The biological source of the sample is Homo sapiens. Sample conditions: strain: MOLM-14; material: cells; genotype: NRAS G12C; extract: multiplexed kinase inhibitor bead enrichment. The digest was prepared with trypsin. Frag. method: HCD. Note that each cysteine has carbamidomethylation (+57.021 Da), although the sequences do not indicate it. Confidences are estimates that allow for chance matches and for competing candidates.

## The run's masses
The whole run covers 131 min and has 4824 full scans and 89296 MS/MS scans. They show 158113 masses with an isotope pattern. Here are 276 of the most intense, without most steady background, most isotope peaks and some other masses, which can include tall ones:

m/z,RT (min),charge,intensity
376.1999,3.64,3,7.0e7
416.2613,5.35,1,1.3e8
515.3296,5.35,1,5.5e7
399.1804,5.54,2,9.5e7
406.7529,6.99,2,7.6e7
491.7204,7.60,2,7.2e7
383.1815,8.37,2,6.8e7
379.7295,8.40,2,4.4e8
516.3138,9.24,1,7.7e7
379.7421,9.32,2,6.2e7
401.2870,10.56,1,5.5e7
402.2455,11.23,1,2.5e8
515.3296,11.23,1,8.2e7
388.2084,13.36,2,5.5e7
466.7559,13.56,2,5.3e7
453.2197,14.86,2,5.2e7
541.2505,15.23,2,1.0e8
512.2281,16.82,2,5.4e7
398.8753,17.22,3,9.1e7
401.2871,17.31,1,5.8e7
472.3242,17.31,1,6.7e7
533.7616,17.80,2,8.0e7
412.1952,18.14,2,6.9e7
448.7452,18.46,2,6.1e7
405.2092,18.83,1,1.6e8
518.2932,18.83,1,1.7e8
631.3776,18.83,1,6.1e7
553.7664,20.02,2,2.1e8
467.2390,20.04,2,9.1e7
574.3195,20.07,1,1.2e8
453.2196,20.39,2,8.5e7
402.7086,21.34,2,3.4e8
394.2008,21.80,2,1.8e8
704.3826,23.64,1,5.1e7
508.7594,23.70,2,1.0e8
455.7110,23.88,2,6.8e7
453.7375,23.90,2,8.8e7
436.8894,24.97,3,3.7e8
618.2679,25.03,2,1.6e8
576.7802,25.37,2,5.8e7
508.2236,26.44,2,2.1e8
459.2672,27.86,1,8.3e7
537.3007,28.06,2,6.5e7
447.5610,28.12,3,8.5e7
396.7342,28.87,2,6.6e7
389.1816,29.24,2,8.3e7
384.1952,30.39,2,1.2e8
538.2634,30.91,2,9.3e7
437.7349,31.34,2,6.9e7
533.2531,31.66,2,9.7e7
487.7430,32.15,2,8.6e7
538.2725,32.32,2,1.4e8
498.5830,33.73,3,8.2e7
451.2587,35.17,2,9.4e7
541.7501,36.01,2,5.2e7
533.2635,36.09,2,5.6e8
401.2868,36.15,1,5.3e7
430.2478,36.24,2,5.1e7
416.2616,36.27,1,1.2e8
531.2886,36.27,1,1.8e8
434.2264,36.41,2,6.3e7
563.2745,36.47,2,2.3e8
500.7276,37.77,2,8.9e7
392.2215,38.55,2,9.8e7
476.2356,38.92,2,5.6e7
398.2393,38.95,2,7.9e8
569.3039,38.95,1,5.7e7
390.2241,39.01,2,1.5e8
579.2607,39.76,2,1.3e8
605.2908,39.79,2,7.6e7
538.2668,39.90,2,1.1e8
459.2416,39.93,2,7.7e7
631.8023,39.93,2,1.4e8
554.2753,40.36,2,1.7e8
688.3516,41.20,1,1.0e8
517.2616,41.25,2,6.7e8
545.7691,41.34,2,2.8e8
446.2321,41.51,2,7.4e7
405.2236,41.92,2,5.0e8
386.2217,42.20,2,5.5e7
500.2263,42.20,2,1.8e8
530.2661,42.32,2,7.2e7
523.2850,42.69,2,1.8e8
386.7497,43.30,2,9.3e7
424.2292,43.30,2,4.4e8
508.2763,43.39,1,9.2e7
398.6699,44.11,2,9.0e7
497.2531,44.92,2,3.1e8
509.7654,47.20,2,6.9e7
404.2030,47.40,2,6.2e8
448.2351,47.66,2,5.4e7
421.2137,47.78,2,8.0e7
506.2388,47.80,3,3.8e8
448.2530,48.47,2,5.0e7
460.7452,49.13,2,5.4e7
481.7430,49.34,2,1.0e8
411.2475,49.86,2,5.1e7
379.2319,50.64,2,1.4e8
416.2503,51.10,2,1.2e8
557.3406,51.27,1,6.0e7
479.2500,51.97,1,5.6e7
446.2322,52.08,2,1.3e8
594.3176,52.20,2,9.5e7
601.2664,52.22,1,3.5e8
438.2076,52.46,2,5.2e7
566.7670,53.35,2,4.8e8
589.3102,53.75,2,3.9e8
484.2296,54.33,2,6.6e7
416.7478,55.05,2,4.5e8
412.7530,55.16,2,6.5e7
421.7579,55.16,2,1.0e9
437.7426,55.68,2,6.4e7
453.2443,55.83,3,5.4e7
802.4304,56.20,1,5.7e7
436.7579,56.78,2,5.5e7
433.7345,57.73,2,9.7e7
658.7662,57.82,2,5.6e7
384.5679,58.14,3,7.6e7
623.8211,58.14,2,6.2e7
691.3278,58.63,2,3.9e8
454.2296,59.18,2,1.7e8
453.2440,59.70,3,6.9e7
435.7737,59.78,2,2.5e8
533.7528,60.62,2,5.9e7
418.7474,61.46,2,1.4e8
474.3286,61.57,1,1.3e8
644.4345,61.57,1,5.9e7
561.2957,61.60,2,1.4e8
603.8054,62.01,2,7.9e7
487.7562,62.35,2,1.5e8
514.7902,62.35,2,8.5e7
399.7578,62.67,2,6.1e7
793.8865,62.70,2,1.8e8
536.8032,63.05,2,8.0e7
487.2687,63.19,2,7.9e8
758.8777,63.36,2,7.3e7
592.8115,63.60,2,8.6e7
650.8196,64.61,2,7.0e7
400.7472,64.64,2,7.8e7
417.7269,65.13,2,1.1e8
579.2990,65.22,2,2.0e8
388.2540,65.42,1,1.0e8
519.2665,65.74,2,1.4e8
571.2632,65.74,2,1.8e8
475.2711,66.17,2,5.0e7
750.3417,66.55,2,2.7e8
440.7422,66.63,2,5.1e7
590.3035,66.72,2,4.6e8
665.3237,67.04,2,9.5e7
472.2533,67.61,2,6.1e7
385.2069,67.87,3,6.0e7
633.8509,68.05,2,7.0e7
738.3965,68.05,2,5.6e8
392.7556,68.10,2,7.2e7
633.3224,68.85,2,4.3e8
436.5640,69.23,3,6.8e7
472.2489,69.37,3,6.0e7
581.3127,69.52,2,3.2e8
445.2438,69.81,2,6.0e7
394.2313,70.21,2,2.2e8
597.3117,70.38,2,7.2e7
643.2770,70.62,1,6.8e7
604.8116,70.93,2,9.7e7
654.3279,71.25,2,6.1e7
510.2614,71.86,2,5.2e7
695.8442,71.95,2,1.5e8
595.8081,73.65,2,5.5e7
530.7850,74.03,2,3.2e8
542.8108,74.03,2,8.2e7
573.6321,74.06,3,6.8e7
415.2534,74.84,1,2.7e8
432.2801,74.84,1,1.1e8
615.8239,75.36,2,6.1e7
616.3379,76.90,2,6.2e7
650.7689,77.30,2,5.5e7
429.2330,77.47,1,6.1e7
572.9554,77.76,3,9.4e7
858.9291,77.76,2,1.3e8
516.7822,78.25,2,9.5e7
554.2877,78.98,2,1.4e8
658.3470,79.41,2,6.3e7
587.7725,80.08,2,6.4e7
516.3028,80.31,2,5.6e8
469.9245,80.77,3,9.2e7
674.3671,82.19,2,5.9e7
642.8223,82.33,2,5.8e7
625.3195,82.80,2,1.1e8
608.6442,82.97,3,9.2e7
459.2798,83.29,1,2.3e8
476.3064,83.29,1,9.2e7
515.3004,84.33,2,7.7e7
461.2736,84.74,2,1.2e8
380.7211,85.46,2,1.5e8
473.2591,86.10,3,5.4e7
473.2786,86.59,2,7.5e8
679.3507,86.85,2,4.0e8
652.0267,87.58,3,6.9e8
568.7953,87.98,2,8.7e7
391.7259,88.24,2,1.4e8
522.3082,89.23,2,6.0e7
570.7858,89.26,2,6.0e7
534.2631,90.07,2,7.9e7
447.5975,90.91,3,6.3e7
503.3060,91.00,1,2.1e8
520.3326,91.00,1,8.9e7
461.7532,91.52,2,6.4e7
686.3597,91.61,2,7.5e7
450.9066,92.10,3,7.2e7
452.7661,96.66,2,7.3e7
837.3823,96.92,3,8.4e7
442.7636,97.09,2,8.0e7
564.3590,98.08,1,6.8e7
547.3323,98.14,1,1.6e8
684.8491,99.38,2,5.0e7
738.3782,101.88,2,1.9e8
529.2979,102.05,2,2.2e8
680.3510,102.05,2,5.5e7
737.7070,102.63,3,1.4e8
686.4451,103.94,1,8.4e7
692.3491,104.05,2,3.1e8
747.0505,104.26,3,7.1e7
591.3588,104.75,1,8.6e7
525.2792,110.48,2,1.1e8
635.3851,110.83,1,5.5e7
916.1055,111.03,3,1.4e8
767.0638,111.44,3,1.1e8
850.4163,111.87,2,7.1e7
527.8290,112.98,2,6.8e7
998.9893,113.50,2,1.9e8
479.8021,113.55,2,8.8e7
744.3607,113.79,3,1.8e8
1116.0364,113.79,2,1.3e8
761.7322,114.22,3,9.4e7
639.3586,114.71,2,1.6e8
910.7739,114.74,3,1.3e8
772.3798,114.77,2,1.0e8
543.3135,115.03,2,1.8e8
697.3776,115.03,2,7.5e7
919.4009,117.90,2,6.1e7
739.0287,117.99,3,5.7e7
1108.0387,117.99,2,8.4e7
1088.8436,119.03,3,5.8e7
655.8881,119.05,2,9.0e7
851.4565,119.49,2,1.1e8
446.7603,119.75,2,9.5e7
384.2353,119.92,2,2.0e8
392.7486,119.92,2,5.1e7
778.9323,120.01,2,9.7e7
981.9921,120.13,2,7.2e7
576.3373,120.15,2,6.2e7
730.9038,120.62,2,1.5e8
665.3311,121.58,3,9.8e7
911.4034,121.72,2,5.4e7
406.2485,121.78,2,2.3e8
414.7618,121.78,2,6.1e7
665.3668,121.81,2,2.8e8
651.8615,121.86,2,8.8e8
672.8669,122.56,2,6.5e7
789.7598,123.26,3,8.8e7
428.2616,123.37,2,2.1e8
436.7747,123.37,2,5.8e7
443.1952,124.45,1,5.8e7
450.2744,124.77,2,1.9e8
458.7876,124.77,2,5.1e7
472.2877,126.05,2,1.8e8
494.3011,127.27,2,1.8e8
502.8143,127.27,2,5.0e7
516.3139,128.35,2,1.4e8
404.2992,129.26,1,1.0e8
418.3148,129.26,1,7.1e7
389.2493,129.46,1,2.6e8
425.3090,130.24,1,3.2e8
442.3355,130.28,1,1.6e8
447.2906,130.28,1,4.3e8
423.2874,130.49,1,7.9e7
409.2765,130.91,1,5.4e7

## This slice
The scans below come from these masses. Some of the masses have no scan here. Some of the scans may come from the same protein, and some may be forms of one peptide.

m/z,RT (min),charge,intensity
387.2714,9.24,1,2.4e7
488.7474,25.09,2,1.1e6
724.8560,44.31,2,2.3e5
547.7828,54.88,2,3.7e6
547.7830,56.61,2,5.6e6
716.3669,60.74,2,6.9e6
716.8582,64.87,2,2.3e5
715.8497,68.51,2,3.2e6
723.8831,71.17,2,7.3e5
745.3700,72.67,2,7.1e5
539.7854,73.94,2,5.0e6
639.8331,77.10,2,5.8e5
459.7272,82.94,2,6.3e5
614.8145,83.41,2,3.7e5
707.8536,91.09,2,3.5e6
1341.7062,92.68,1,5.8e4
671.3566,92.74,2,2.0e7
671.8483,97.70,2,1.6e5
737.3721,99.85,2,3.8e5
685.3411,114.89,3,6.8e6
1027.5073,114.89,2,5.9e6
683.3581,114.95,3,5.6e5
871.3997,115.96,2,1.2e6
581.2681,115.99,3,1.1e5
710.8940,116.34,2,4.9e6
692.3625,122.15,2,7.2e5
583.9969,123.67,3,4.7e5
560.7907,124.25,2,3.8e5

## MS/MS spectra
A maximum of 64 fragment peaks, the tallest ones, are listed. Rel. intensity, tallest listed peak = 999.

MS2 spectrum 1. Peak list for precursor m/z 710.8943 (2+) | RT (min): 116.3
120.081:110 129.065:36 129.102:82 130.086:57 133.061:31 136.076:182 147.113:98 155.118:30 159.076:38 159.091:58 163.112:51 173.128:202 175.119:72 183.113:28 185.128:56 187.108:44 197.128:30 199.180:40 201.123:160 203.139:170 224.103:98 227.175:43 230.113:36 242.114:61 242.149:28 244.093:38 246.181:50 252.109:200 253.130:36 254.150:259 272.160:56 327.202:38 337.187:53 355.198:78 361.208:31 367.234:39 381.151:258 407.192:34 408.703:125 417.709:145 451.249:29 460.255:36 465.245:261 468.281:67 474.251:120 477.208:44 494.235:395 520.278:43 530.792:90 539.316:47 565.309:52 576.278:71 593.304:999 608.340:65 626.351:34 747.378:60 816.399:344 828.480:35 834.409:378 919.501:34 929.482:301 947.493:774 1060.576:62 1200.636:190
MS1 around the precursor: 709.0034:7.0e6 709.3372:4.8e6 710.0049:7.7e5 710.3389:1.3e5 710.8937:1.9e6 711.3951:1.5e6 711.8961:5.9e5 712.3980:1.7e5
Proposed peptides:
- NHEIVPGSLIASIA: 0.99
Source protein: Serine/threonine-protein kinase RIO2 (RIOK2, Q9BVS4)
Fragment ions:
159.08,internal-AS
173.13,internal-SL-CO
183.11,internal-SL-H2O
185.13,y2-H2O
197.13,internal-VP
199.18,internal-LI-CO
201.12,internal-SL
203.14,y2
224.10,internal-PGS-H2O
227.18,internal-LI
242.11,internal-PGS
252.11,b2
254.15,internal-VPG
272.16,y3-H2O
355.20,internal-PGSL
361.21,y4
367.23,internal-IVPG
381.15,b3
408.70,b8-H2O++
417.71,b8++
465.25,b9-H2O++
468.28,internal-PGSLI
474.25,b9++
477.21,b4-NH3
494.24,b4
530.79,b10++
539.32,internal-PGSLIA
565.31,a5
576.28,b5-NH3
593.30,b5
747.38,b7
816.40,b8-H2O
828.48,y9
834.41,b8
919.50,a9
929.48,b9-H2O
947.49,b9
1060.58,b10
1200.64,b12-H2O

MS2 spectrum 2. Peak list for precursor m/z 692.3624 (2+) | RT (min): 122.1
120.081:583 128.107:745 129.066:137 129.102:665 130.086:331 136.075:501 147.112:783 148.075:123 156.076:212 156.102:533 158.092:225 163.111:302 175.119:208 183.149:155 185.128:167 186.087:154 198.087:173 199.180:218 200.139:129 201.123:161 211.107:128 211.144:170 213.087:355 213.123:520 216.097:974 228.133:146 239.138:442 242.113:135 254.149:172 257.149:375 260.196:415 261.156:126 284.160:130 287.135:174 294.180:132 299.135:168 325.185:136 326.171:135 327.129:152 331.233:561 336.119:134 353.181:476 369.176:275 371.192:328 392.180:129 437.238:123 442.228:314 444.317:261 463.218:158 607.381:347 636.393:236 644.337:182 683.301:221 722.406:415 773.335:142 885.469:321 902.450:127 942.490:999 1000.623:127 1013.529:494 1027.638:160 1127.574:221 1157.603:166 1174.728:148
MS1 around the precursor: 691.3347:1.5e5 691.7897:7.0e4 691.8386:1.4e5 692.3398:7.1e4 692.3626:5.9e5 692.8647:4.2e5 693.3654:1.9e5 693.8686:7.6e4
Proposed peptides:
- (+42.01)-LTNAGYDYLALK: 0.90
Source protein: Serine/threonine-protein kinase RIO2 (RIOK2, Q9BVS4)
Fragment ions:
128.11,a1
129.07,internal-AG
129.10,y1-H2O
130.09,y1-NH3
136.08,immonium Y
147.11,y1
156.10,b1
158.09,internal-NA-CO
185.13,internal-LA
186.09,internal-NA
198.09,internal-TN-H2O
216.10,internal-TN
239.14,b2-H2O
257.15,b2
260.20,y2
287.14,internal-TNA
331.23,y3
336.12,internal-GYD
353.18,b3-H2O
371.19,b3
392.18,internal-DYL
442.23,b4
444.32,y4
463.22,internal-DYLA
607.38,y5
722.41,y6
885.47,y7
942.49,y8
1013.53,y9
1127.57,y10

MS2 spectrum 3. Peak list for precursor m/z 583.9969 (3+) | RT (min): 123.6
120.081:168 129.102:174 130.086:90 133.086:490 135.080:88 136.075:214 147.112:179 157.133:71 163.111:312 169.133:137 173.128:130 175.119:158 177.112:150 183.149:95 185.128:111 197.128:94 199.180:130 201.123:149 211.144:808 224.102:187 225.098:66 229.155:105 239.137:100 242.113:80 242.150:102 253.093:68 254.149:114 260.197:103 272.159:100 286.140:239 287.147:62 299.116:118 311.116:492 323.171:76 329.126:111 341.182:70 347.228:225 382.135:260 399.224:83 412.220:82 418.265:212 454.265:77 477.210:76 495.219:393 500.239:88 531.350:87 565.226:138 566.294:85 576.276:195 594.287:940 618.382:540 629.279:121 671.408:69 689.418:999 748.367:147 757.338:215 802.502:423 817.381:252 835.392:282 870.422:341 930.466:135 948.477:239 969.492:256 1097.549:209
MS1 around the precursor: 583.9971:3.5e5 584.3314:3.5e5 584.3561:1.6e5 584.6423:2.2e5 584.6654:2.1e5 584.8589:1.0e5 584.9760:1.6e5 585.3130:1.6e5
Proposed peptides:
- N(+0.98)HEIVPGSLIASIASLK: 0.99
Source protein: Serine/threonine-protein kinase RIO2 (RIOK2, Q9BVS4)
Fragment ions:
129.10,y1-H2O
130.09,y1-NH3
147.11,y1
157.13,internal-IA-CO
169.13,internal-VP-CO
185.13,internal-IA
197.13,internal-VP
201.12,y4-NH3++
224.10,internal-PGS-H2O
225.10,a2
242.11,internal-PGS
253.09,b2
254.15,internal-VPG
260.20,y2
272.16,internal-IAS
341.18,internal-VPGS
347.23,y3
382.14,b3
418.27,y4
477.21,b4-H2O
495.22,b4
531.35,y5
566.29,a5
576.28,b5-H2O
594.29,b5
618.38,y6
671.41,y7-H2O
689.42,y7
748.37,b7
802.50,y8
817.38,b8-H2O
835.39,b8
930.47,b9-H2O
948.48,b9

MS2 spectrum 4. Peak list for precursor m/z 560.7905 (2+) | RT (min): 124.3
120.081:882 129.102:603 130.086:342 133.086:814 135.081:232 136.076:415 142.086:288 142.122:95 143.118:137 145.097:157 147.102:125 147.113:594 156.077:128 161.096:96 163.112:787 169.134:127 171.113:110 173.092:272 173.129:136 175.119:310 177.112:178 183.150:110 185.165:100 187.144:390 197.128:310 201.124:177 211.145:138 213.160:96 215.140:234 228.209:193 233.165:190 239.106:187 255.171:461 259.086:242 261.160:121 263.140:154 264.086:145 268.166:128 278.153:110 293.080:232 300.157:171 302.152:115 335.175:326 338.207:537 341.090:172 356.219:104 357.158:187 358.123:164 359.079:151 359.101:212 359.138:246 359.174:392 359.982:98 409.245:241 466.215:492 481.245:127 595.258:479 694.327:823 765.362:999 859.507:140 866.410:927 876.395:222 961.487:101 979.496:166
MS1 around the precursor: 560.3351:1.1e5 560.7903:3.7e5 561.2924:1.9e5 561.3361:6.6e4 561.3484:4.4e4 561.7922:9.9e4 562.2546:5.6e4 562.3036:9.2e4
Proposed peptides:
- (+42.01)-VLTAVEMGMK: 0.90
Source protein: Serine/threonine-protein kinase RIO2 (RIOK2, Q9BVS4)
Fragment ions:
129.10,y1-H2O
130.09,y1-NH3
142.09,b1
147.11,y1
255.17,b2
278.15,y2
300.16,internal-AVE
335.18,y3
338.21,b3-H2O
356.22,b3
409.25,b4-H2O
466.22,y4
481.25,y9-H2O++
595.26,y5
694.33,y6
765.36,y7
866.41,y8
961.49,y9-H2O
979.50,y9

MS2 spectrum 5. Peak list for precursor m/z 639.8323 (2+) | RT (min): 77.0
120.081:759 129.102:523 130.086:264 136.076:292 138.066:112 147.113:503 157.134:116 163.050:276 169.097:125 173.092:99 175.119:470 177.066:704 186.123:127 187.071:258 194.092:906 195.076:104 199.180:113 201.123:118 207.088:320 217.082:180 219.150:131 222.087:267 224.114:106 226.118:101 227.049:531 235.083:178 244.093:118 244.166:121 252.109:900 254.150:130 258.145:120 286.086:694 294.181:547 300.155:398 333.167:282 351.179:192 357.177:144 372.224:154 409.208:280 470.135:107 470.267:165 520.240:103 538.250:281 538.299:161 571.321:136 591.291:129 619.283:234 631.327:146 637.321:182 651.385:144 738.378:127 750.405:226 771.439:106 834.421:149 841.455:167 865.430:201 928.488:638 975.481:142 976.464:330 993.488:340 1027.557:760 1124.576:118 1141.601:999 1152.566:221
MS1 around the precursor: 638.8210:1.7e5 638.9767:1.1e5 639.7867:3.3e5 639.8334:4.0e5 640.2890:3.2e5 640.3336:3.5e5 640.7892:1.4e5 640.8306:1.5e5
Proposed peptides:
- HNVSW(+3.99)LYLSR: 0.90
Source protein: Serine/threonine-protein kinase RIO2 (RIOK2, Q9BVS4)
Fragment ions:
136.08,immonium Y
175.12,y1
224.11,a2
235.08,b2-NH3
252.11,b2
333.17,b3-H2O
351.18,b3
538.30,y4
651.39,y5
841.46,y6
928.49,y7
1027.56,y8
1124.58,y9-NH3
1141.60,y9

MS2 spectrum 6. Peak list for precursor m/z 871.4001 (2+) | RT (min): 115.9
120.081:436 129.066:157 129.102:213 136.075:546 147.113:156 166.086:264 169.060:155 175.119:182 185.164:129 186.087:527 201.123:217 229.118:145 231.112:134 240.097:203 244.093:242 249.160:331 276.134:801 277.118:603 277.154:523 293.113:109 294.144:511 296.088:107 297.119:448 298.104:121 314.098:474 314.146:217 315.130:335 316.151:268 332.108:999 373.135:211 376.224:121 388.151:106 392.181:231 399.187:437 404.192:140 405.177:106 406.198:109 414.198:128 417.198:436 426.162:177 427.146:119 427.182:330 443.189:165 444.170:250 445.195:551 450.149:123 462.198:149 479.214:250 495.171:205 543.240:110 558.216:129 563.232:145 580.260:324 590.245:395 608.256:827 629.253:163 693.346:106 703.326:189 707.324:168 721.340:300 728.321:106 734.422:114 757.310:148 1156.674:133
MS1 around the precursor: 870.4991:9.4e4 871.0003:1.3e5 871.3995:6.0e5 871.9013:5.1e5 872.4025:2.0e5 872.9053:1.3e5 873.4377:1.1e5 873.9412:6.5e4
Proposed peptides:
- ESDIYIVANEEGQQF: 0.90
Source protein: Serine/threonine-protein kinase RIO2 (RIOK2, Q9BVS4)
Fragment ions:
120.08,immonium F
136.08,immonium Y
166.09,y1
276.13,y2-H2O
277.12,y2-NH3
294.14,y2
297.12,internal-ANE-H2O
314.10,b3-H2O
314.15,internal-GQQ
315.13,internal-ANE
316.15,internal-SDI
332.11,b3
373.14,internal-NEE
376.22,internal-YIV
392.18,internal-DIY
404.19,y3-H2O
405.18,y3-NH3
414.20,internal-VANE
417.20,a4
427.18,b4-H2O
443.19,internal-EGQQ
444.17,internal-ANEE
445.20,b4
462.20,y4-NH3
479.21,internal-SDIY
580.26,a5
590.25,b5-H2O
608.26,b5
693.35,a6
703.33,b6-H2O
721.34,b6

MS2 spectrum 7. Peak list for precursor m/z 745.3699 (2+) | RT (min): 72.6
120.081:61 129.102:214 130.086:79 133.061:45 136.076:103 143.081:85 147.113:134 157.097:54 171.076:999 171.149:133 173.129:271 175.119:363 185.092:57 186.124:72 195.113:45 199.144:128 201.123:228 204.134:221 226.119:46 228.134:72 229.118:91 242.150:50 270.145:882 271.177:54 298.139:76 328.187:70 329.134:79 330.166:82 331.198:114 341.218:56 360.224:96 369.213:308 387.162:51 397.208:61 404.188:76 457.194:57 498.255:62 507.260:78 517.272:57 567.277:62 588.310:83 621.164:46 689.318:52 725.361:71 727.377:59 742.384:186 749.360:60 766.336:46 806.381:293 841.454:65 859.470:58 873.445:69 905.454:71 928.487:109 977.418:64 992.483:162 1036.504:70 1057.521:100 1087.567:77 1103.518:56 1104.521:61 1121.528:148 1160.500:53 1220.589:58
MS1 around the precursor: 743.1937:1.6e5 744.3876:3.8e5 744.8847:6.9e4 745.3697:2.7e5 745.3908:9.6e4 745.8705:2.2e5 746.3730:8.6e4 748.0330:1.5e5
Proposed peptides:
- (+42.01)-QVVESVGNQM(+15.99)GVGK: 0.90
Source protein: Serine/threonine-protein kinase RIO2 (RIOK2, Q9BVS4)
Fragment ions:
129.10,y1-H2O
130.09,y1-NH3
143.08,a1
147.11,y1
157.10,internal-VG
171.08,b1
171.15,internal-VV-CO
186.12,y2-H2O
199.14,internal-VV
201.12,internal-VE-CO
204.13,y2
229.12,internal-VE
242.15,a2
270.15,b2
328.19,internal-VVE
341.22,a3
360.22,y4
369.21,b3
498.26,b4
507.26,y5
567.28,b5-H2O
742.38,y8-CH4SO
749.36,y7
806.38,y8
841.45,y9-CH4SO
905.45,y9
928.49,y10-CH4SO
992.48,y10
1057.52,y11-CH4SO
1103.52,y11-H2O
1104.52,y11-H2O M+1
1121.53,y11
1220.59,y12

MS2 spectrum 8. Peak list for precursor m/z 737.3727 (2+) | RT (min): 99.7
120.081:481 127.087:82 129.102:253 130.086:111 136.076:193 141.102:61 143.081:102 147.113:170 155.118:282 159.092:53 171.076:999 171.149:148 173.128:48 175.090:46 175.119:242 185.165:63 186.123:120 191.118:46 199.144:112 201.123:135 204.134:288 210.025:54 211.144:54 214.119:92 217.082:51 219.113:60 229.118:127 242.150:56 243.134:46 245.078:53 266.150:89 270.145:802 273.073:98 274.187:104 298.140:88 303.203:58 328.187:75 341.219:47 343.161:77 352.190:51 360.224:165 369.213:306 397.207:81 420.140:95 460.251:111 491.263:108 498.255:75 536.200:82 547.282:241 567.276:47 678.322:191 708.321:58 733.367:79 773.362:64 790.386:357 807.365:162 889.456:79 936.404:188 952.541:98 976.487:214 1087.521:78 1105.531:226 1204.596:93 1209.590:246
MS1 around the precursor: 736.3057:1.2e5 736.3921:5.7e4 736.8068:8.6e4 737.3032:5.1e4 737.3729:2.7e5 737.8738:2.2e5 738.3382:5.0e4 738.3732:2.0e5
Relative to scan 7, this peptide measures about 15.99 Da lighter. Recurring here: scan 7's b1, b2, b3, b4, y1, y2 and y4. Moved by the same mass: scan 7's y5 to 491.26, y7 to 733.37, y8 to 790.39, y9 to 889.46, y10 to 976.49.
Proposed peptides:
- (+42.01)-QVVESVGNQMGVGK: 0.90
Source protein: Serine/threonine-protein kinase RIO2 (RIOK2, Q9BVS4)
Fragment ions:
129.10,y1-H2O
130.09,y1-NH3
143.08,a1
147.11,y1
171.08,b1
171.15,internal-VV-CO
186.12,y2-H2O
199.14,internal-VV
201.12,internal-VE-CO
204.13,y2
214.12,internal-GVG
217.08,internal-ES
229.12,internal-VE
242.15,a2
270.15,b2
303.20,y3
328.19,internal-VVE
341.22,a3
352.19,b3-NH3
360.22,y4
369.21,b3
491.26,y5
498.26,b4
567.28,b5-H2O
733.37,y7
773.36,y8-NH3
790.39,y8
889.46,y9
976.49,y10
1087.52,y11-H2O
1105.53,y11
1204.60,y12

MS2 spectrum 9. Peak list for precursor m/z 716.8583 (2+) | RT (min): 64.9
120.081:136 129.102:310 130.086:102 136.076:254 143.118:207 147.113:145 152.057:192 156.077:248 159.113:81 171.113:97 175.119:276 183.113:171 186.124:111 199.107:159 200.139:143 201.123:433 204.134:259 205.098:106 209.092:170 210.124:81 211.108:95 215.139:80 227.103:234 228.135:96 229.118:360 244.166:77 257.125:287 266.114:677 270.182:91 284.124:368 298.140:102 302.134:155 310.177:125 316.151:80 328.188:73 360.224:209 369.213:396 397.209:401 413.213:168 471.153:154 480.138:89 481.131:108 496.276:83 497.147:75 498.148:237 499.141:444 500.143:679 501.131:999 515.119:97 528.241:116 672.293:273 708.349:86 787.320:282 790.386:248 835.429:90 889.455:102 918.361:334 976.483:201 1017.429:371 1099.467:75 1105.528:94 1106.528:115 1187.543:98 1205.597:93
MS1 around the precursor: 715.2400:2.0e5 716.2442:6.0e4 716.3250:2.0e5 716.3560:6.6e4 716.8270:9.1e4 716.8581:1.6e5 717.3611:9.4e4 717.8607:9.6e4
Against scan 8, this peptide measures about 41.03 Da lighter. Shared peaks include that scan's y1, y2, y4, y8, y9, y10 and y11. Shifted by that mass: that scan's b2 to 229.12, b3 to 328.19.
Proposed peptides:
- Q(+0.98)VVESVGNQMGVGK: 0.98
Source protein: Serine/threonine-protein kinase RIO2 (RIOK2, Q9BVS4)
Fragment ions:
129.10,y1-H2O
130.09,y1-NH3
147.11,y1
186.12,y2-H2O
201.12,a2
204.13,y2
211.11,b2-H2O
229.12,b2
310.18,b3-H2O
328.19,b3
360.22,y4
708.35,precursor-NH3++
790.39,y8
889.46,y9
976.48,y10
1105.53,y11
1106.53,y11 M+1

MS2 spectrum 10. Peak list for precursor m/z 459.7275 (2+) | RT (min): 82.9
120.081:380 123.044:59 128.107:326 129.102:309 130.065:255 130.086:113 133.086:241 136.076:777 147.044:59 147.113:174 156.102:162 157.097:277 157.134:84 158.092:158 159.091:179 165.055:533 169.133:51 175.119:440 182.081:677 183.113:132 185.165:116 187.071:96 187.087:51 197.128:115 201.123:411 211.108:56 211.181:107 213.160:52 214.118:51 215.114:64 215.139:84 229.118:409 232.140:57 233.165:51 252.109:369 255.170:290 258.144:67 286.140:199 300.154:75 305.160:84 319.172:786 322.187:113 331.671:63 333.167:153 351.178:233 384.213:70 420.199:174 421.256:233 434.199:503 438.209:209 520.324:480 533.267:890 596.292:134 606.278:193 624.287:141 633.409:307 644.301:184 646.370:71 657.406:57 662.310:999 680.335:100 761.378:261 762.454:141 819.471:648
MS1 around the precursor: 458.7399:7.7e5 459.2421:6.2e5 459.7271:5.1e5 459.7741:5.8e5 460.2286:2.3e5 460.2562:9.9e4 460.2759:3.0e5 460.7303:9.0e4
Proposed peptides:
- HNVSWLY: 0.98
Source protein: Serine/threonine-protein kinase RIO2 (RIOK2, Q9BVS4)
Fragment ions:
136.08,immonium Y
159.09,immonium W
182.08,y1
252.11,b2
333.17,b3-H2O
351.18,b3
420.20,b4-H2O
438.21,b4
596.29,a5
606.28,b5-H2O
624.29,b5

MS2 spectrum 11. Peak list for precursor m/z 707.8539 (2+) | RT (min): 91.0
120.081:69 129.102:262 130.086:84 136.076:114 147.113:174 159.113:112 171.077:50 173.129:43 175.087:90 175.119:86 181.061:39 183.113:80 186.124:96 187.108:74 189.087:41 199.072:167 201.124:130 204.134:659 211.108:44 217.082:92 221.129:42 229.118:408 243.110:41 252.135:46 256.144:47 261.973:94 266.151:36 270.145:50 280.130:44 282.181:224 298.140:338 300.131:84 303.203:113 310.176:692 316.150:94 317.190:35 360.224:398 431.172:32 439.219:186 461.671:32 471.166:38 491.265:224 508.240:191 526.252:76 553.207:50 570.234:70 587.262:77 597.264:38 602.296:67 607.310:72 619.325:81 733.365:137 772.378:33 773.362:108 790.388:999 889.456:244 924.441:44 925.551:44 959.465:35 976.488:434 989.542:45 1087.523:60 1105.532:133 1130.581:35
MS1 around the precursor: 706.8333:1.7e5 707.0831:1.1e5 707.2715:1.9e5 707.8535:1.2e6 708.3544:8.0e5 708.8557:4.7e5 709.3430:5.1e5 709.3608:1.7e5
Against scan 9, the neutral mass is about 18.01 Da lighter. The peaks in common include scan 9's y1, y2, y4, y8, y9, y10 and y11. Moved by the same mass: scan 9's b2 to 211.11, b3 to 310.18.
Proposed peptides:
- (-17.03)-QVVESVGNQMGVGK: 0.99
Source protein: Serine/threonine-protein kinase RIO2 (RIOK2, Q9BVS4)
Fragment ions:
129.10,y1-H2O
130.09,y1-NH3
147.11,y1
183.11,a2
186.12,y2-H2O
187.11,y2-NH3
189.09,internal-ES-CO
199.07,internal-ES-H2O
201.12,internal-VE-CO
204.13,y2
211.11,b2
217.08,internal-ES
229.12,internal-VE
243.11,internal-NQ
282.18,a3
298.14,internal-VES-H2O
300.13,internal-GNQ
303.20,y3
310.18,b3
316.15,internal-VES
360.22,y4
431.17,internal-GNQM
439.22,b4
491.27,y5
508.24,b5-H2O
526.25,b5
602.30,y6-NH3
607.31,b6-H2O
619.33,y6
733.37,y7
773.36,y8-NH3
790.39,y8
889.46,y9
924.44,b9
959.47,y10-NH3
976.49,y10
1087.52,y11-H2O
1105.53,y11

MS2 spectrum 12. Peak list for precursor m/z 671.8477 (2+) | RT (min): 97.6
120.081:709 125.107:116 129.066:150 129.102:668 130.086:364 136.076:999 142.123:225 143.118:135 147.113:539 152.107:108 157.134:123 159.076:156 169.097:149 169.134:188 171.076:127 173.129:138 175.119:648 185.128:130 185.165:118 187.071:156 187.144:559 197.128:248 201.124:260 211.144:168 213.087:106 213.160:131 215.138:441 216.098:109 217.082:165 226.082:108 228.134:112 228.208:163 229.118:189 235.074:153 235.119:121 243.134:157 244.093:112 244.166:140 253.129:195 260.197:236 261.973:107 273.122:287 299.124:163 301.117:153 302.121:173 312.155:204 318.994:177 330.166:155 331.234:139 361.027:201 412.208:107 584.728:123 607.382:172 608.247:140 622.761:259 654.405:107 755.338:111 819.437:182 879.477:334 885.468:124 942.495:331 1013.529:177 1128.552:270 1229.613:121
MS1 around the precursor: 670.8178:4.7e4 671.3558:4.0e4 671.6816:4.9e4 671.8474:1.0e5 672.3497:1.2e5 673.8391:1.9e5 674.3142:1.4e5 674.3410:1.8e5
Relative to scan 2, this peptide measures about 41.03 Da lighter. Shared peaks include scan 2's y1, y2, y3, y5, y7, y8 and y9. Shifted by that mass: that scan's b3 to 330.17.
Proposed peptides:
- LTN(+0.98)AGYDYLALK: 0.99
Source protein: Serine/threonine-protein kinase RIO2 (RIOK2, Q9BVS4)
Fragment ions:
129.10,y1-H2O
130.09,y1-NH3
136.08,immonium Y
147.11,y1
187.14,a2
197.13,b2-H2O
215.14,b2
244.09,internal-N(+0.98)AG
260.20,y2
312.16,b3-H2O
330.17,b3
331.23,y3
607.38,y5
885.47,y7
942.50,y8
1013.53,y9
1128.55,y10
1229.61,y11

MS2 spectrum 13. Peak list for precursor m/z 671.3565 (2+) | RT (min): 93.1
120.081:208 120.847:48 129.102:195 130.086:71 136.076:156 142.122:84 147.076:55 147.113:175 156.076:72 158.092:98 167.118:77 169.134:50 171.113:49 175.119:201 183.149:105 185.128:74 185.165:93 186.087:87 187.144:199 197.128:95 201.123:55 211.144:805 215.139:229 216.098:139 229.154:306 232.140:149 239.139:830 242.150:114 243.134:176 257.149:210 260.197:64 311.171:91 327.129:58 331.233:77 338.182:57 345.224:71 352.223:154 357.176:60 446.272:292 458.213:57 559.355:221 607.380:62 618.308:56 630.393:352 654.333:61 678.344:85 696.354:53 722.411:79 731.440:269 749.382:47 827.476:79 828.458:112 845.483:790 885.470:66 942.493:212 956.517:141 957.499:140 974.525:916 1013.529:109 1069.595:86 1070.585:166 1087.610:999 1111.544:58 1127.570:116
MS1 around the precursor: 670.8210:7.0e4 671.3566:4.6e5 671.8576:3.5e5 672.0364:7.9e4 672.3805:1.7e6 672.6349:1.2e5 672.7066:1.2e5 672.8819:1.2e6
Relative to scan 12, the neutral mass is about 0.98 Da lighter. Recurring here: scan 12's b2, y1, y2, y3, y5, y7, y8 and y9. Moved by the same mass: that scan's y10 to 1127.57.
Proposed peptides:
- LTNAGYDYLALK: 0.99
Source protein: Serine/threonine-protein kinase RIO2 (RIOK2, Q9BVS4)
Fragment ions:
129.10,y1-H2O
130.09,y1-NH3
136.08,immonium Y
147.11,y1
187.14,a2
197.13,b2-H2O
215.14,b2
260.20,y2
311.17,b3-H2O
331.23,y3
607.38,y5
722.41,y6
885.47,y7
942.49,y8
1013.53,y9
1127.57,y10

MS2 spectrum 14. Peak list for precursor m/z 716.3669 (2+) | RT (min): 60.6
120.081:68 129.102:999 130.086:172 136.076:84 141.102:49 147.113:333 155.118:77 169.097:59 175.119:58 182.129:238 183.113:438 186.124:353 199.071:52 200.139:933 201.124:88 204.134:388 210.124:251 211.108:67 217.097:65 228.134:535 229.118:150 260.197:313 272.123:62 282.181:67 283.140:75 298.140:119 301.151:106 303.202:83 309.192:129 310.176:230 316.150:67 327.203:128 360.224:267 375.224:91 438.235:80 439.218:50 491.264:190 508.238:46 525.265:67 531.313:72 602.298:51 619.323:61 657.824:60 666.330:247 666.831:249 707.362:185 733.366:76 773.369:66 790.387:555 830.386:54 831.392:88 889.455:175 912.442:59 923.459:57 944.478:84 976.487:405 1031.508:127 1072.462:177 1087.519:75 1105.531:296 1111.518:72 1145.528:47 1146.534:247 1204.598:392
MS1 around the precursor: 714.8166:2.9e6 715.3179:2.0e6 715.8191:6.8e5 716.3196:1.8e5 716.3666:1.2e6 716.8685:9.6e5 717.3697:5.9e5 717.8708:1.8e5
Against scan 9, the neutral mass is about 0.98 Da lighter. Recurring here: scan 9's y1, y2, y4, y8, y9, y10 and y11. Moved by the same mass: scan 9's b2 to 228.13, b3 to 327.20.
Proposed peptides:
- QVVESVGNQMGVGK: 0.99
Source protein: Serine/threonine-protein kinase RIO2 (RIOK2, Q9BVS4)
Fragment ions:
129.10,y1-H2O
130.09,y1-NH3
147.11,y1
186.12,y2-H2O
200.14,a2
201.12,internal-VE-CO
204.13,y2
210.12,b2-H2O
211.11,b2-NH3
228.13,b2
229.12,internal-VE
298.14,internal-VES-H2O
303.20,y3
309.19,b3-H2O
310.18,b3-NH3
316.15,internal-VES
327.20,b3
360.22,y4
438.24,b4-H2O
439.22,b4-NH3
491.26,y5
525.27,b5-H2O
602.30,y6-NH3
619.32,y6
707.36,precursor-H2O++
733.37,y7
790.39,y8
889.46,y9
923.46,b9-H2O
976.49,y10
1087.52,y11-H2O
1105.53,y11
1111.52,b11-H2O
1204.60,y12

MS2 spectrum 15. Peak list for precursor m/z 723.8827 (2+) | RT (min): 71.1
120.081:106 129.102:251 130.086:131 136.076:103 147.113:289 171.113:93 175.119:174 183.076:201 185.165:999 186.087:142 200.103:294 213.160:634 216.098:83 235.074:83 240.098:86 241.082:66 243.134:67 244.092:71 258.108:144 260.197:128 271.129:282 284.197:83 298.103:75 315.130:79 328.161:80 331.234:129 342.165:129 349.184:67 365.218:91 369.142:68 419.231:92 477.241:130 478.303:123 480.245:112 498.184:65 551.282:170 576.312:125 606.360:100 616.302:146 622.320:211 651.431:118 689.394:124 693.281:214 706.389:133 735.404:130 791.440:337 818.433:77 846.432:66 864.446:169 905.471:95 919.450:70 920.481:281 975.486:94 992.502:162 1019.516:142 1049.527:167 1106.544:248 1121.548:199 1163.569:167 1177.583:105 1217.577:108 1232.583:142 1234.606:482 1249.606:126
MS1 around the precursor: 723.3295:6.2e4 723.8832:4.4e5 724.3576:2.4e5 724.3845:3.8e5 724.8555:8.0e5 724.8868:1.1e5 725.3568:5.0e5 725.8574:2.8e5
Proposed peptides:
- IVANEEGQQFALK: 0.99
Source protein: Serine/threonine-protein kinase RIO2 (RIOK2, Q9BVS4)
Fragment ions:
120.08,immonium F
129.10,y1-H2O
130.09,y1-NH3
147.11,y1
171.11,internal-VA
185.17,a2
186.09,internal-AN
213.16,b2
216.10,internal-NE-CO
244.09,internal-NE
260.20,y2
284.20,b3
315.13,internal-ANE
331.23,y3
478.30,y4
606.36,y5
791.44,y7
920.48,y8
1049.53,y9
1163.57,y10
1217.58,y11-NH3
1234.61,y11

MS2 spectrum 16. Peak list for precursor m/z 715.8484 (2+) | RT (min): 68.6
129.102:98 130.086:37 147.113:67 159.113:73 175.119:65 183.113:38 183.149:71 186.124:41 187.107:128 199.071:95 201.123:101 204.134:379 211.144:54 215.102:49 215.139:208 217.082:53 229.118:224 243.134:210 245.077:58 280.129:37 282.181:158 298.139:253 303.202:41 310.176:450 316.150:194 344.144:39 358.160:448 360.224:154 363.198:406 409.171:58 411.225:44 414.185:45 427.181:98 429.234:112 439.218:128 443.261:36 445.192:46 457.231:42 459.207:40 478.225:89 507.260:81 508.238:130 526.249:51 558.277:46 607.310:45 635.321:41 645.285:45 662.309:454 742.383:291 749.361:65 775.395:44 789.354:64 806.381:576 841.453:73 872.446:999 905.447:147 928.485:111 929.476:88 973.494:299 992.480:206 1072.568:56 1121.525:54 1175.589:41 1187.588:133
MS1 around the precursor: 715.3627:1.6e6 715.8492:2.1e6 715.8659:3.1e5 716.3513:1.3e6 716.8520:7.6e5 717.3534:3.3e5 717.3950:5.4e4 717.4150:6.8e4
Relative to scan 11, this peptide measures about 15.99 Da heavier. The peaks in common include scan 11's b3, b4, b5, y1, y2, y3 and y4. Shifted by that mass: that scan's y5 to 507.26, y6 to 635.32, y7 to 749.36, y8 to 806.38, y9 to 905.45.
Proposed peptides:
- (-17.03)-QVVESVGNQM(+15.99)GVGK: 0.99
Source protein: Serine/threonine-protein kinase RIO2 (RIOK2, Q9BVS4)
Fragment ions:
129.10,y1-H2O
130.09,y1-NH3
147.11,y1
183.11,a2
186.12,y2-H2O
187.11,y2-NH3
204.13,y2
282.18,a3
298.14,internal-VES-H2O
303.20,y3
310.18,b3
316.15,internal-VES
360.22,y4
411.23,a4
439.22,b4
443.26,y5-CH4SO
507.26,y5
508.24,b5-H2O
526.25,b5
607.31,b6-H2O
635.32,y6
742.38,y8-CH4SO
749.36,y7
789.35,y8-NH3
806.38,y8
841.45,y9-CH4SO
905.45,y9
928.49,y10-CH4SO
992.48,y10
1121.53,y11
Another precursor seems to contribute: IEDVTPIPSDSTR/2 at m/z 715.36, with y1 175.12, b2 243.13, b3 358.16, y3 363.20, b4 457.23, y4 478.23, b5 558.28, y6 662.31, y7 775.40, y8 872.45, y9 973.49, y10 1072.57, y11 1187.59

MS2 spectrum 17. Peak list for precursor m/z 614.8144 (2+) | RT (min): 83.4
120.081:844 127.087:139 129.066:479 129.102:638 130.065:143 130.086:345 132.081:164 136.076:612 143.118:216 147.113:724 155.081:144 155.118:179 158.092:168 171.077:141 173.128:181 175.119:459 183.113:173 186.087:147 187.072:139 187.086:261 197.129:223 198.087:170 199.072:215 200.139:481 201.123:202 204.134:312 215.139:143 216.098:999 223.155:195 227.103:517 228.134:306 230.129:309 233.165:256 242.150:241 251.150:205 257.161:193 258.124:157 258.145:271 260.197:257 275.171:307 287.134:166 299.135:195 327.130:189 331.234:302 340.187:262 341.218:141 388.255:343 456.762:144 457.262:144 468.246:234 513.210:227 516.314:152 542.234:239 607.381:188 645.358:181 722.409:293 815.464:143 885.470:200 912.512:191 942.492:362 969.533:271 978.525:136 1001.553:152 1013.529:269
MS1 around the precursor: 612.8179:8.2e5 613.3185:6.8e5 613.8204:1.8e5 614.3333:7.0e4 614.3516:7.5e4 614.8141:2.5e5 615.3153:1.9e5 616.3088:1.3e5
Relative to scan 13, the neutral mass is about 113.08 Da lighter. Shared peaks include scan 13's y1, y2, y3, y5, y6, y7, y8 and y9.
Proposed peptides:
- TNAGYDYLALK: 0.99
Source protein: Serine/threonine-protein kinase RIO2 (RIOK2, Q9BVS4)
Fragment ions:
129.10,y1-H2O
130.09,y1-NH3
136.08,immonium Y
147.11,y1
198.09,b2-H2O
199.07,b2-NH3
216.10,b2
260.20,y2
287.13,b3
327.13,b4-NH3
331.23,y3
607.38,y5
722.41,y6
885.47,y7
942.49,y8
1013.53,y9

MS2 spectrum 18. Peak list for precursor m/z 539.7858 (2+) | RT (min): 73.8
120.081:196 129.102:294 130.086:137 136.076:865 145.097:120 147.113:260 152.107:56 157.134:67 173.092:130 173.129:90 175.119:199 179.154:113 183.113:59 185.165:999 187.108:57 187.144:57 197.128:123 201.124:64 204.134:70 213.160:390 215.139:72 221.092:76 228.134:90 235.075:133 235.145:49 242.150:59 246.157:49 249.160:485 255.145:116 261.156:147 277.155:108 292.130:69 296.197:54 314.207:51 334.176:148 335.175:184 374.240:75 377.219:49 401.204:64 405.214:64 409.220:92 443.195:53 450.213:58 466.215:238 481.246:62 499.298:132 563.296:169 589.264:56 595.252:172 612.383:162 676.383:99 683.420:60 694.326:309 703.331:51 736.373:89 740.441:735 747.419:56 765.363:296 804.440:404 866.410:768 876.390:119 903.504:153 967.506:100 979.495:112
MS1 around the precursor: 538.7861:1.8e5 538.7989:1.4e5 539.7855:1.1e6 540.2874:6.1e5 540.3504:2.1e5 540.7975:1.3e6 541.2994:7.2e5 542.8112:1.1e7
Compared with scan 4, the neutral mass is about 42.01 Da lighter. Shared peaks include scan 4's y1, y3, y4, y5, y6, y7, y8 and y9. Moved by the same mass: that scan's b2 to 213.16, b3 to 314.21.
Proposed peptides:
- VLTAVEMGMK: 0.99
Source protein: Serine/threonine-protein kinase RIO2 (RIOK2, Q9BVS4)
Fragment ions:
129.10,y1-H2O
130.09,y1-NH3
147.11,y1
185.17,a2
213.16,b2
296.20,b3-H2O
314.21,b3
335.18,y3
401.20,internal-TAVE
466.22,y4
481.25,y9-H2O++
595.25,y5
694.33,y6
765.36,y7
866.41,y8
979.50,y9

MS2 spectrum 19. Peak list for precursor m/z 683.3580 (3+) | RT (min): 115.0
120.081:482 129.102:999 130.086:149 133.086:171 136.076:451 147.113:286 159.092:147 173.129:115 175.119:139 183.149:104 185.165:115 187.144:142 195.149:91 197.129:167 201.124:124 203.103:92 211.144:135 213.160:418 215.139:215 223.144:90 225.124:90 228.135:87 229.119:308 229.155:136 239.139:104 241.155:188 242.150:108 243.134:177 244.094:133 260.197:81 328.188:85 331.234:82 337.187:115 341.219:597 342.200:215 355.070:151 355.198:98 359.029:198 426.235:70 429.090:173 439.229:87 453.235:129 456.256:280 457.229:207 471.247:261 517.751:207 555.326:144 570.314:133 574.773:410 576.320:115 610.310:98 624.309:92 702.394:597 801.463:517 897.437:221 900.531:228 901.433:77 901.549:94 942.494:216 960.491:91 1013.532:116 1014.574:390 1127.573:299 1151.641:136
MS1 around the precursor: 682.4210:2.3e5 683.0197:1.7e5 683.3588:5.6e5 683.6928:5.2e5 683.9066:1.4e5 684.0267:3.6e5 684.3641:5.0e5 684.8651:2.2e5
Proposed peptides:
- TVQ(+0.98)GYRLTNAGYDYLALK isolated at M+1: 0.35
- TVQGYRLTNAGYDYLALK isolated at M+2: 0.30
- TVQGYRLTN(+0.98)AGYDYLALK isolated at M+1: 0.20
The 1 Da shift has two readings: isotope or deamidation.
Source protein: Serine/threonine-protein kinase RIO2 (RIOK2, Q9BVS4)
Fragment ions for the first candidate:
129.10,y1-H2O
130.09,y1-NH3
136.08,immonium Y
147.11,y1
173.13,a2
201.12,b2
260.20,y2
331.23,y3
942.49,y8
1013.53,y9
1127.57,y10

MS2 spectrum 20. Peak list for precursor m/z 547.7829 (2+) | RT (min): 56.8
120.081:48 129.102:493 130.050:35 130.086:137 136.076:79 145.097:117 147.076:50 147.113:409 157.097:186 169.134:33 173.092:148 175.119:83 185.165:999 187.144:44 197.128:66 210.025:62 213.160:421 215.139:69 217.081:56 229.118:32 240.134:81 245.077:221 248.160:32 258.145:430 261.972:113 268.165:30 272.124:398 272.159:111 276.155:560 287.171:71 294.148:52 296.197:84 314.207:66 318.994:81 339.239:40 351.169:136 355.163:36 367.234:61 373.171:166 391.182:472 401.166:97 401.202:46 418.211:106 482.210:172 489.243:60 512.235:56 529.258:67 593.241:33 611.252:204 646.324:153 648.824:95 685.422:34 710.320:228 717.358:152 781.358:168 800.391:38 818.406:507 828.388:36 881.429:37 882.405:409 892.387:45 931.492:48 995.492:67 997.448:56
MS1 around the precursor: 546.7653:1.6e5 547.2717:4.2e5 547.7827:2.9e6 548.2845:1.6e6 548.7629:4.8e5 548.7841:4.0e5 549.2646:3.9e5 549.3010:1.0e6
Against scan 18, the neutral mass is about 15.99 Da heavier. The peaks in common include scan 18's b2, b3 and y1. Shifted by that mass: that scan's y3 to 351.17, y4 to 482.21, y5 to 611.25, y6 to 710.32, y7 to 781.36.
Proposed peptides:
- VLTAVEMGM(+15.99)K: 0.99
Source protein: Serine/threonine-protein kinase RIO2 (RIOK2, Q9BVS4)
Fragment ions:
129.10,y1-H2O
130.09,y1-NH3
145.10,internal-TA-CO
147.11,y1
173.09,internal-TA
185.17,a2
187.14,internal-LT-CO
197.13,internal-LT-H2O
213.16,b2
215.14,internal-LT
229.12,internal-VE
272.16,internal-TAV
287.17,y3-CH4SO
294.15,y2
296.20,b3-H2O
314.21,b3
351.17,y3
367.23,b4-H2O
391.18,y7++
401.20,internal-TAVE
418.21,y4-CH4SO
482.21,y4
489.24,y9-H2O++
593.24,y5-H2O
611.25,y5
646.32,y6-CH4SO
710.32,y6
717.36,y7-CH4SO
781.36,y7
818.41,y8-CH4SO
882.41,y8
931.49,y9-CH4SO
995.49,y9

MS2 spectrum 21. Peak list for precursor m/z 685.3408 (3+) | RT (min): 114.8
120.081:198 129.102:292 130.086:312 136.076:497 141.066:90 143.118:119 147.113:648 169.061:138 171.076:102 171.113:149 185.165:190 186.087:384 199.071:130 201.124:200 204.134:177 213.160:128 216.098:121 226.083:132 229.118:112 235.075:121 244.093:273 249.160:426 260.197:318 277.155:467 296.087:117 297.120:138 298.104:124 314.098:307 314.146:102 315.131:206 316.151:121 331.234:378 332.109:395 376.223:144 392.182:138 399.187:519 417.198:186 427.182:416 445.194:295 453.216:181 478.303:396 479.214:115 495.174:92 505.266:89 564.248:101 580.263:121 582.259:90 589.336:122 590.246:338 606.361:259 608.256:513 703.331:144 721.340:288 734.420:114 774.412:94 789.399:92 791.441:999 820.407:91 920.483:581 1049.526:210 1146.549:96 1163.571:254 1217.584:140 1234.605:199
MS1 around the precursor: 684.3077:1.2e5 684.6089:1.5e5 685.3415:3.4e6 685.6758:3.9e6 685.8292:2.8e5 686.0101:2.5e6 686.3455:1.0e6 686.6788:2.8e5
Relative to scan 6, the neutral mass is about 312.21 Da heavier. The peaks in common include scan 6's b3, b4, b5 and b6. Moved by the same mass: scan 6's y1 to 478.30 (y4 here), y2 to 606.36 (y5 here).
Proposed peptides:
- ESDIYIVANEEGQQFALK: 0.99
Source protein: Serine/threonine-protein kinase RIO2 (RIOK2, Q9BVS4)
Fragment ions:
120.08,immonium F
129.10,y1-H2O
130.09,y1-NH3
136.08,immonium Y
143.12,internal-VA-CO
147.11,y1
171.11,internal-VA
185.17,internal-IV-CO
186.09,internal-AN
199.07,b2-H2O
201.12,internal-DI-CO
213.16,internal-IV
216.10,internal-NE-CO
226.08,internal-NE-H2O
229.12,internal-DI
244.09,internal-NE
249.16,internal-IY-CO
260.20,y2
277.16,internal-IY
297.12,internal-ANE-H2O
314.10,b3-H2O
314.15,internal-GQQ
315.13,internal-ANE
316.15,internal-SDI
331.23,y3
332.11,b3
376.22,internal-YIV
392.18,internal-DIY
417.20,a4
427.18,b4-H2O
445.19,b4
478.30,y4
479.21,internal-SDIY
505.27,internal-DIYI
580.26,a5
589.34,y5-NH3
590.25,b5-H2O
606.36,y5
608.26,b5
703.33,b6-H2O
721.34,b6
734.42,y6
774.41,y7-NH3
791.44,y7
820.41,b7
920.48,y8
1049.53,y9
1146.55,y10-NH3
1163.57,y10
1217.58,y11-NH3
1234.61,y11

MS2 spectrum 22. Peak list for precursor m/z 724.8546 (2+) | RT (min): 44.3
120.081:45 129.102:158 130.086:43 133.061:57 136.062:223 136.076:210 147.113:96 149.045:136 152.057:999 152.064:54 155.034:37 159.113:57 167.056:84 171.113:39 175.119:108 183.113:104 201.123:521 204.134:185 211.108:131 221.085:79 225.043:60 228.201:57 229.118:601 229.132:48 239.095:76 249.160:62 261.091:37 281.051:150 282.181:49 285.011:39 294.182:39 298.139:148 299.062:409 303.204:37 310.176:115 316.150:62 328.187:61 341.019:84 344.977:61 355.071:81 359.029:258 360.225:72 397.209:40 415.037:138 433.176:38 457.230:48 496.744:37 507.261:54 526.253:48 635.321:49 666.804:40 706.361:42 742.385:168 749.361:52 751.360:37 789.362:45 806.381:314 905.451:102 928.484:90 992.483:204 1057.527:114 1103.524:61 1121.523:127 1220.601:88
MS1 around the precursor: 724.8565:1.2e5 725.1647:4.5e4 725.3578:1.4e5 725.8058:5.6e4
Against scan 9, this peptide measures about 15.99 Da heavier. Shared peaks include scan 9's b2, b3, y1, y2 and y4. Shifted by that mass: scan 9's y8 to 806.38, y9 to 905.45, y10 to 992.48, y11 to 1121.52.
Proposed peptides:
- Q(+0.98)VVESVGNQM(+15.99)GVGK: 0.99
Source protein: Serine/threonine-protein kinase RIO2 (RIOK2, Q9BVS4)
Fragment ions:
129.10,y1-H2O
130.09,y1-NH3
147.11,y1
201.12,a2
204.13,y2
211.11,b2-H2O
229.12,b2
298.14,internal-VES-H2O
303.20,y3
310.18,b3-H2O
316.15,internal-VES
328.19,b3
360.23,y4
457.23,b4
496.74,y10++
507.26,y5
526.25,b5-H2O
635.32,y6
742.39,y8-CH4SO
749.36,y7
789.36,y8-NH3
806.38,y8
905.45,y9
928.48,y10-CH4SO
992.48,y10
1057.53,y11-CH4SO
1103.52,y11-H2O
1121.52,y11
1220.60,y12

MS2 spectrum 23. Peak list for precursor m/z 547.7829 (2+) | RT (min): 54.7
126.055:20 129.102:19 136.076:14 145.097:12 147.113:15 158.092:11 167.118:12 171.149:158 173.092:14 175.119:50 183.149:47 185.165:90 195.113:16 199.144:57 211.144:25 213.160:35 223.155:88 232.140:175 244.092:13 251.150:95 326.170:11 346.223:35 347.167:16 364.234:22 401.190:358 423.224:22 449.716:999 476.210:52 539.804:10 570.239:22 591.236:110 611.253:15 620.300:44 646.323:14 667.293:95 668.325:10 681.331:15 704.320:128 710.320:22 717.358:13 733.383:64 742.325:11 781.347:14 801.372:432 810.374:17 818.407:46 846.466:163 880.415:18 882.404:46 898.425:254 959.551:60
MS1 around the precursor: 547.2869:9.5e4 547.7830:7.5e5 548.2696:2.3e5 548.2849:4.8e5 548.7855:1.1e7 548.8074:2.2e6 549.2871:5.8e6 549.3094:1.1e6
Proposed peptides:
- VLTAVEM(+15.99)GMK: 0.50
- VLTAVEMGM(+15.99)K: 0.40
The fragments leave the site open.
Source protein: Serine/threonine-protein kinase RIO2 (RIOK2, Q9BVS4)
Fragment ions for the first candidate:
129.10,y1-H2O
147.11,y1
185.17,a2
213.16,b2
611.25,y5
646.32,y6-CH4SO
710.32,y6
717.36,y7-CH4SO
818.41,y8-CH4SO
882.40,y8

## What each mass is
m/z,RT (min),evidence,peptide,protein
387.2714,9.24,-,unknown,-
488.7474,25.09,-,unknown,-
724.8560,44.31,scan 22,Q(+0.98)VVESVGNQM(+15.99)GVGK,RIOK2
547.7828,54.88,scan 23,VLTAVEM(+15.99)GMK (site uncertain),RIOK2
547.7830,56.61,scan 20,VLTAVEMGM(+15.99)K,RIOK2
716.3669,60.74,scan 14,QVVESVGNQMGVGK,RIOK2
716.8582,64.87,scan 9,Q(+0.98)VVESVGNQMGVGK,RIOK2
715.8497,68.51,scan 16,(-17.03)-QVVESVGNQM(+15.99)GVGK,RIOK2
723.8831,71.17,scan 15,IVANEEGQQFALK,RIOK2
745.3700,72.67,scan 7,(+42.01)-QVVESVGNQM(+15.99)GVGK,RIOK2
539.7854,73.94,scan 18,VLTAVEMGMK,RIOK2
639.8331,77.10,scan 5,HNVSW(+3.99)LYLSR,RIOK2
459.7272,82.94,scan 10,HNVSWLY,RIOK2
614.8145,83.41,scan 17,TNAGYDYLALK,RIOK2
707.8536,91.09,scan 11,(-17.03)-QVVESVGNQMGVGK,RIOK2
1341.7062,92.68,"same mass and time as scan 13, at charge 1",LTNAGYDYLALK,RIOK2
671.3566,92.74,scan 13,LTNAGYDYLALK,RIOK2
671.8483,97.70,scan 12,LTN(+0.98)AGYDYLALK,RIOK2
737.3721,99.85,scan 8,(+42.01)-QVVESVGNQMGVGK,RIOK2
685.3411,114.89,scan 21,ESDIYIVANEEGQQFALK,RIOK2
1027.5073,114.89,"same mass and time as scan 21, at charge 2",ESDIYIVANEEGQQFALK,RIOK2
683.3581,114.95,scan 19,TVQ(+0.98)GYRLTNAGYDYLALK isolated at M+1 (uncertain),RIOK2
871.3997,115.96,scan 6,ESDIYIVANEEGQQF,RIOK2
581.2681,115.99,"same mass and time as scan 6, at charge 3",ESDIYIVANEEGQQF,RIOK2
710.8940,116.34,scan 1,NHEIVPGSLIASIA,RIOK2
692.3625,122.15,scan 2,(+42.01)-LTNAGYDYLALK,RIOK2
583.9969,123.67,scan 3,N(+0.98)HEIVPGSLIASIASLK,RIOK2
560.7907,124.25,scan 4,(+42.01)-VLTAVEMGMK,RIOK2

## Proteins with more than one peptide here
- Scans 1, 2, 3, 4, 5, 6, 7, 8, 9, 10, 11, 12, 13, 14, 15, 16, 17, 18, 19, 20, 21, 22 and 23: 12 peptides of Serine/threonine-protein kinase RIO2 (RIOK2, Q9BVS4). These scans cover residues 19-45, 69-86, 92-123 and 146-155 of its 552 residues.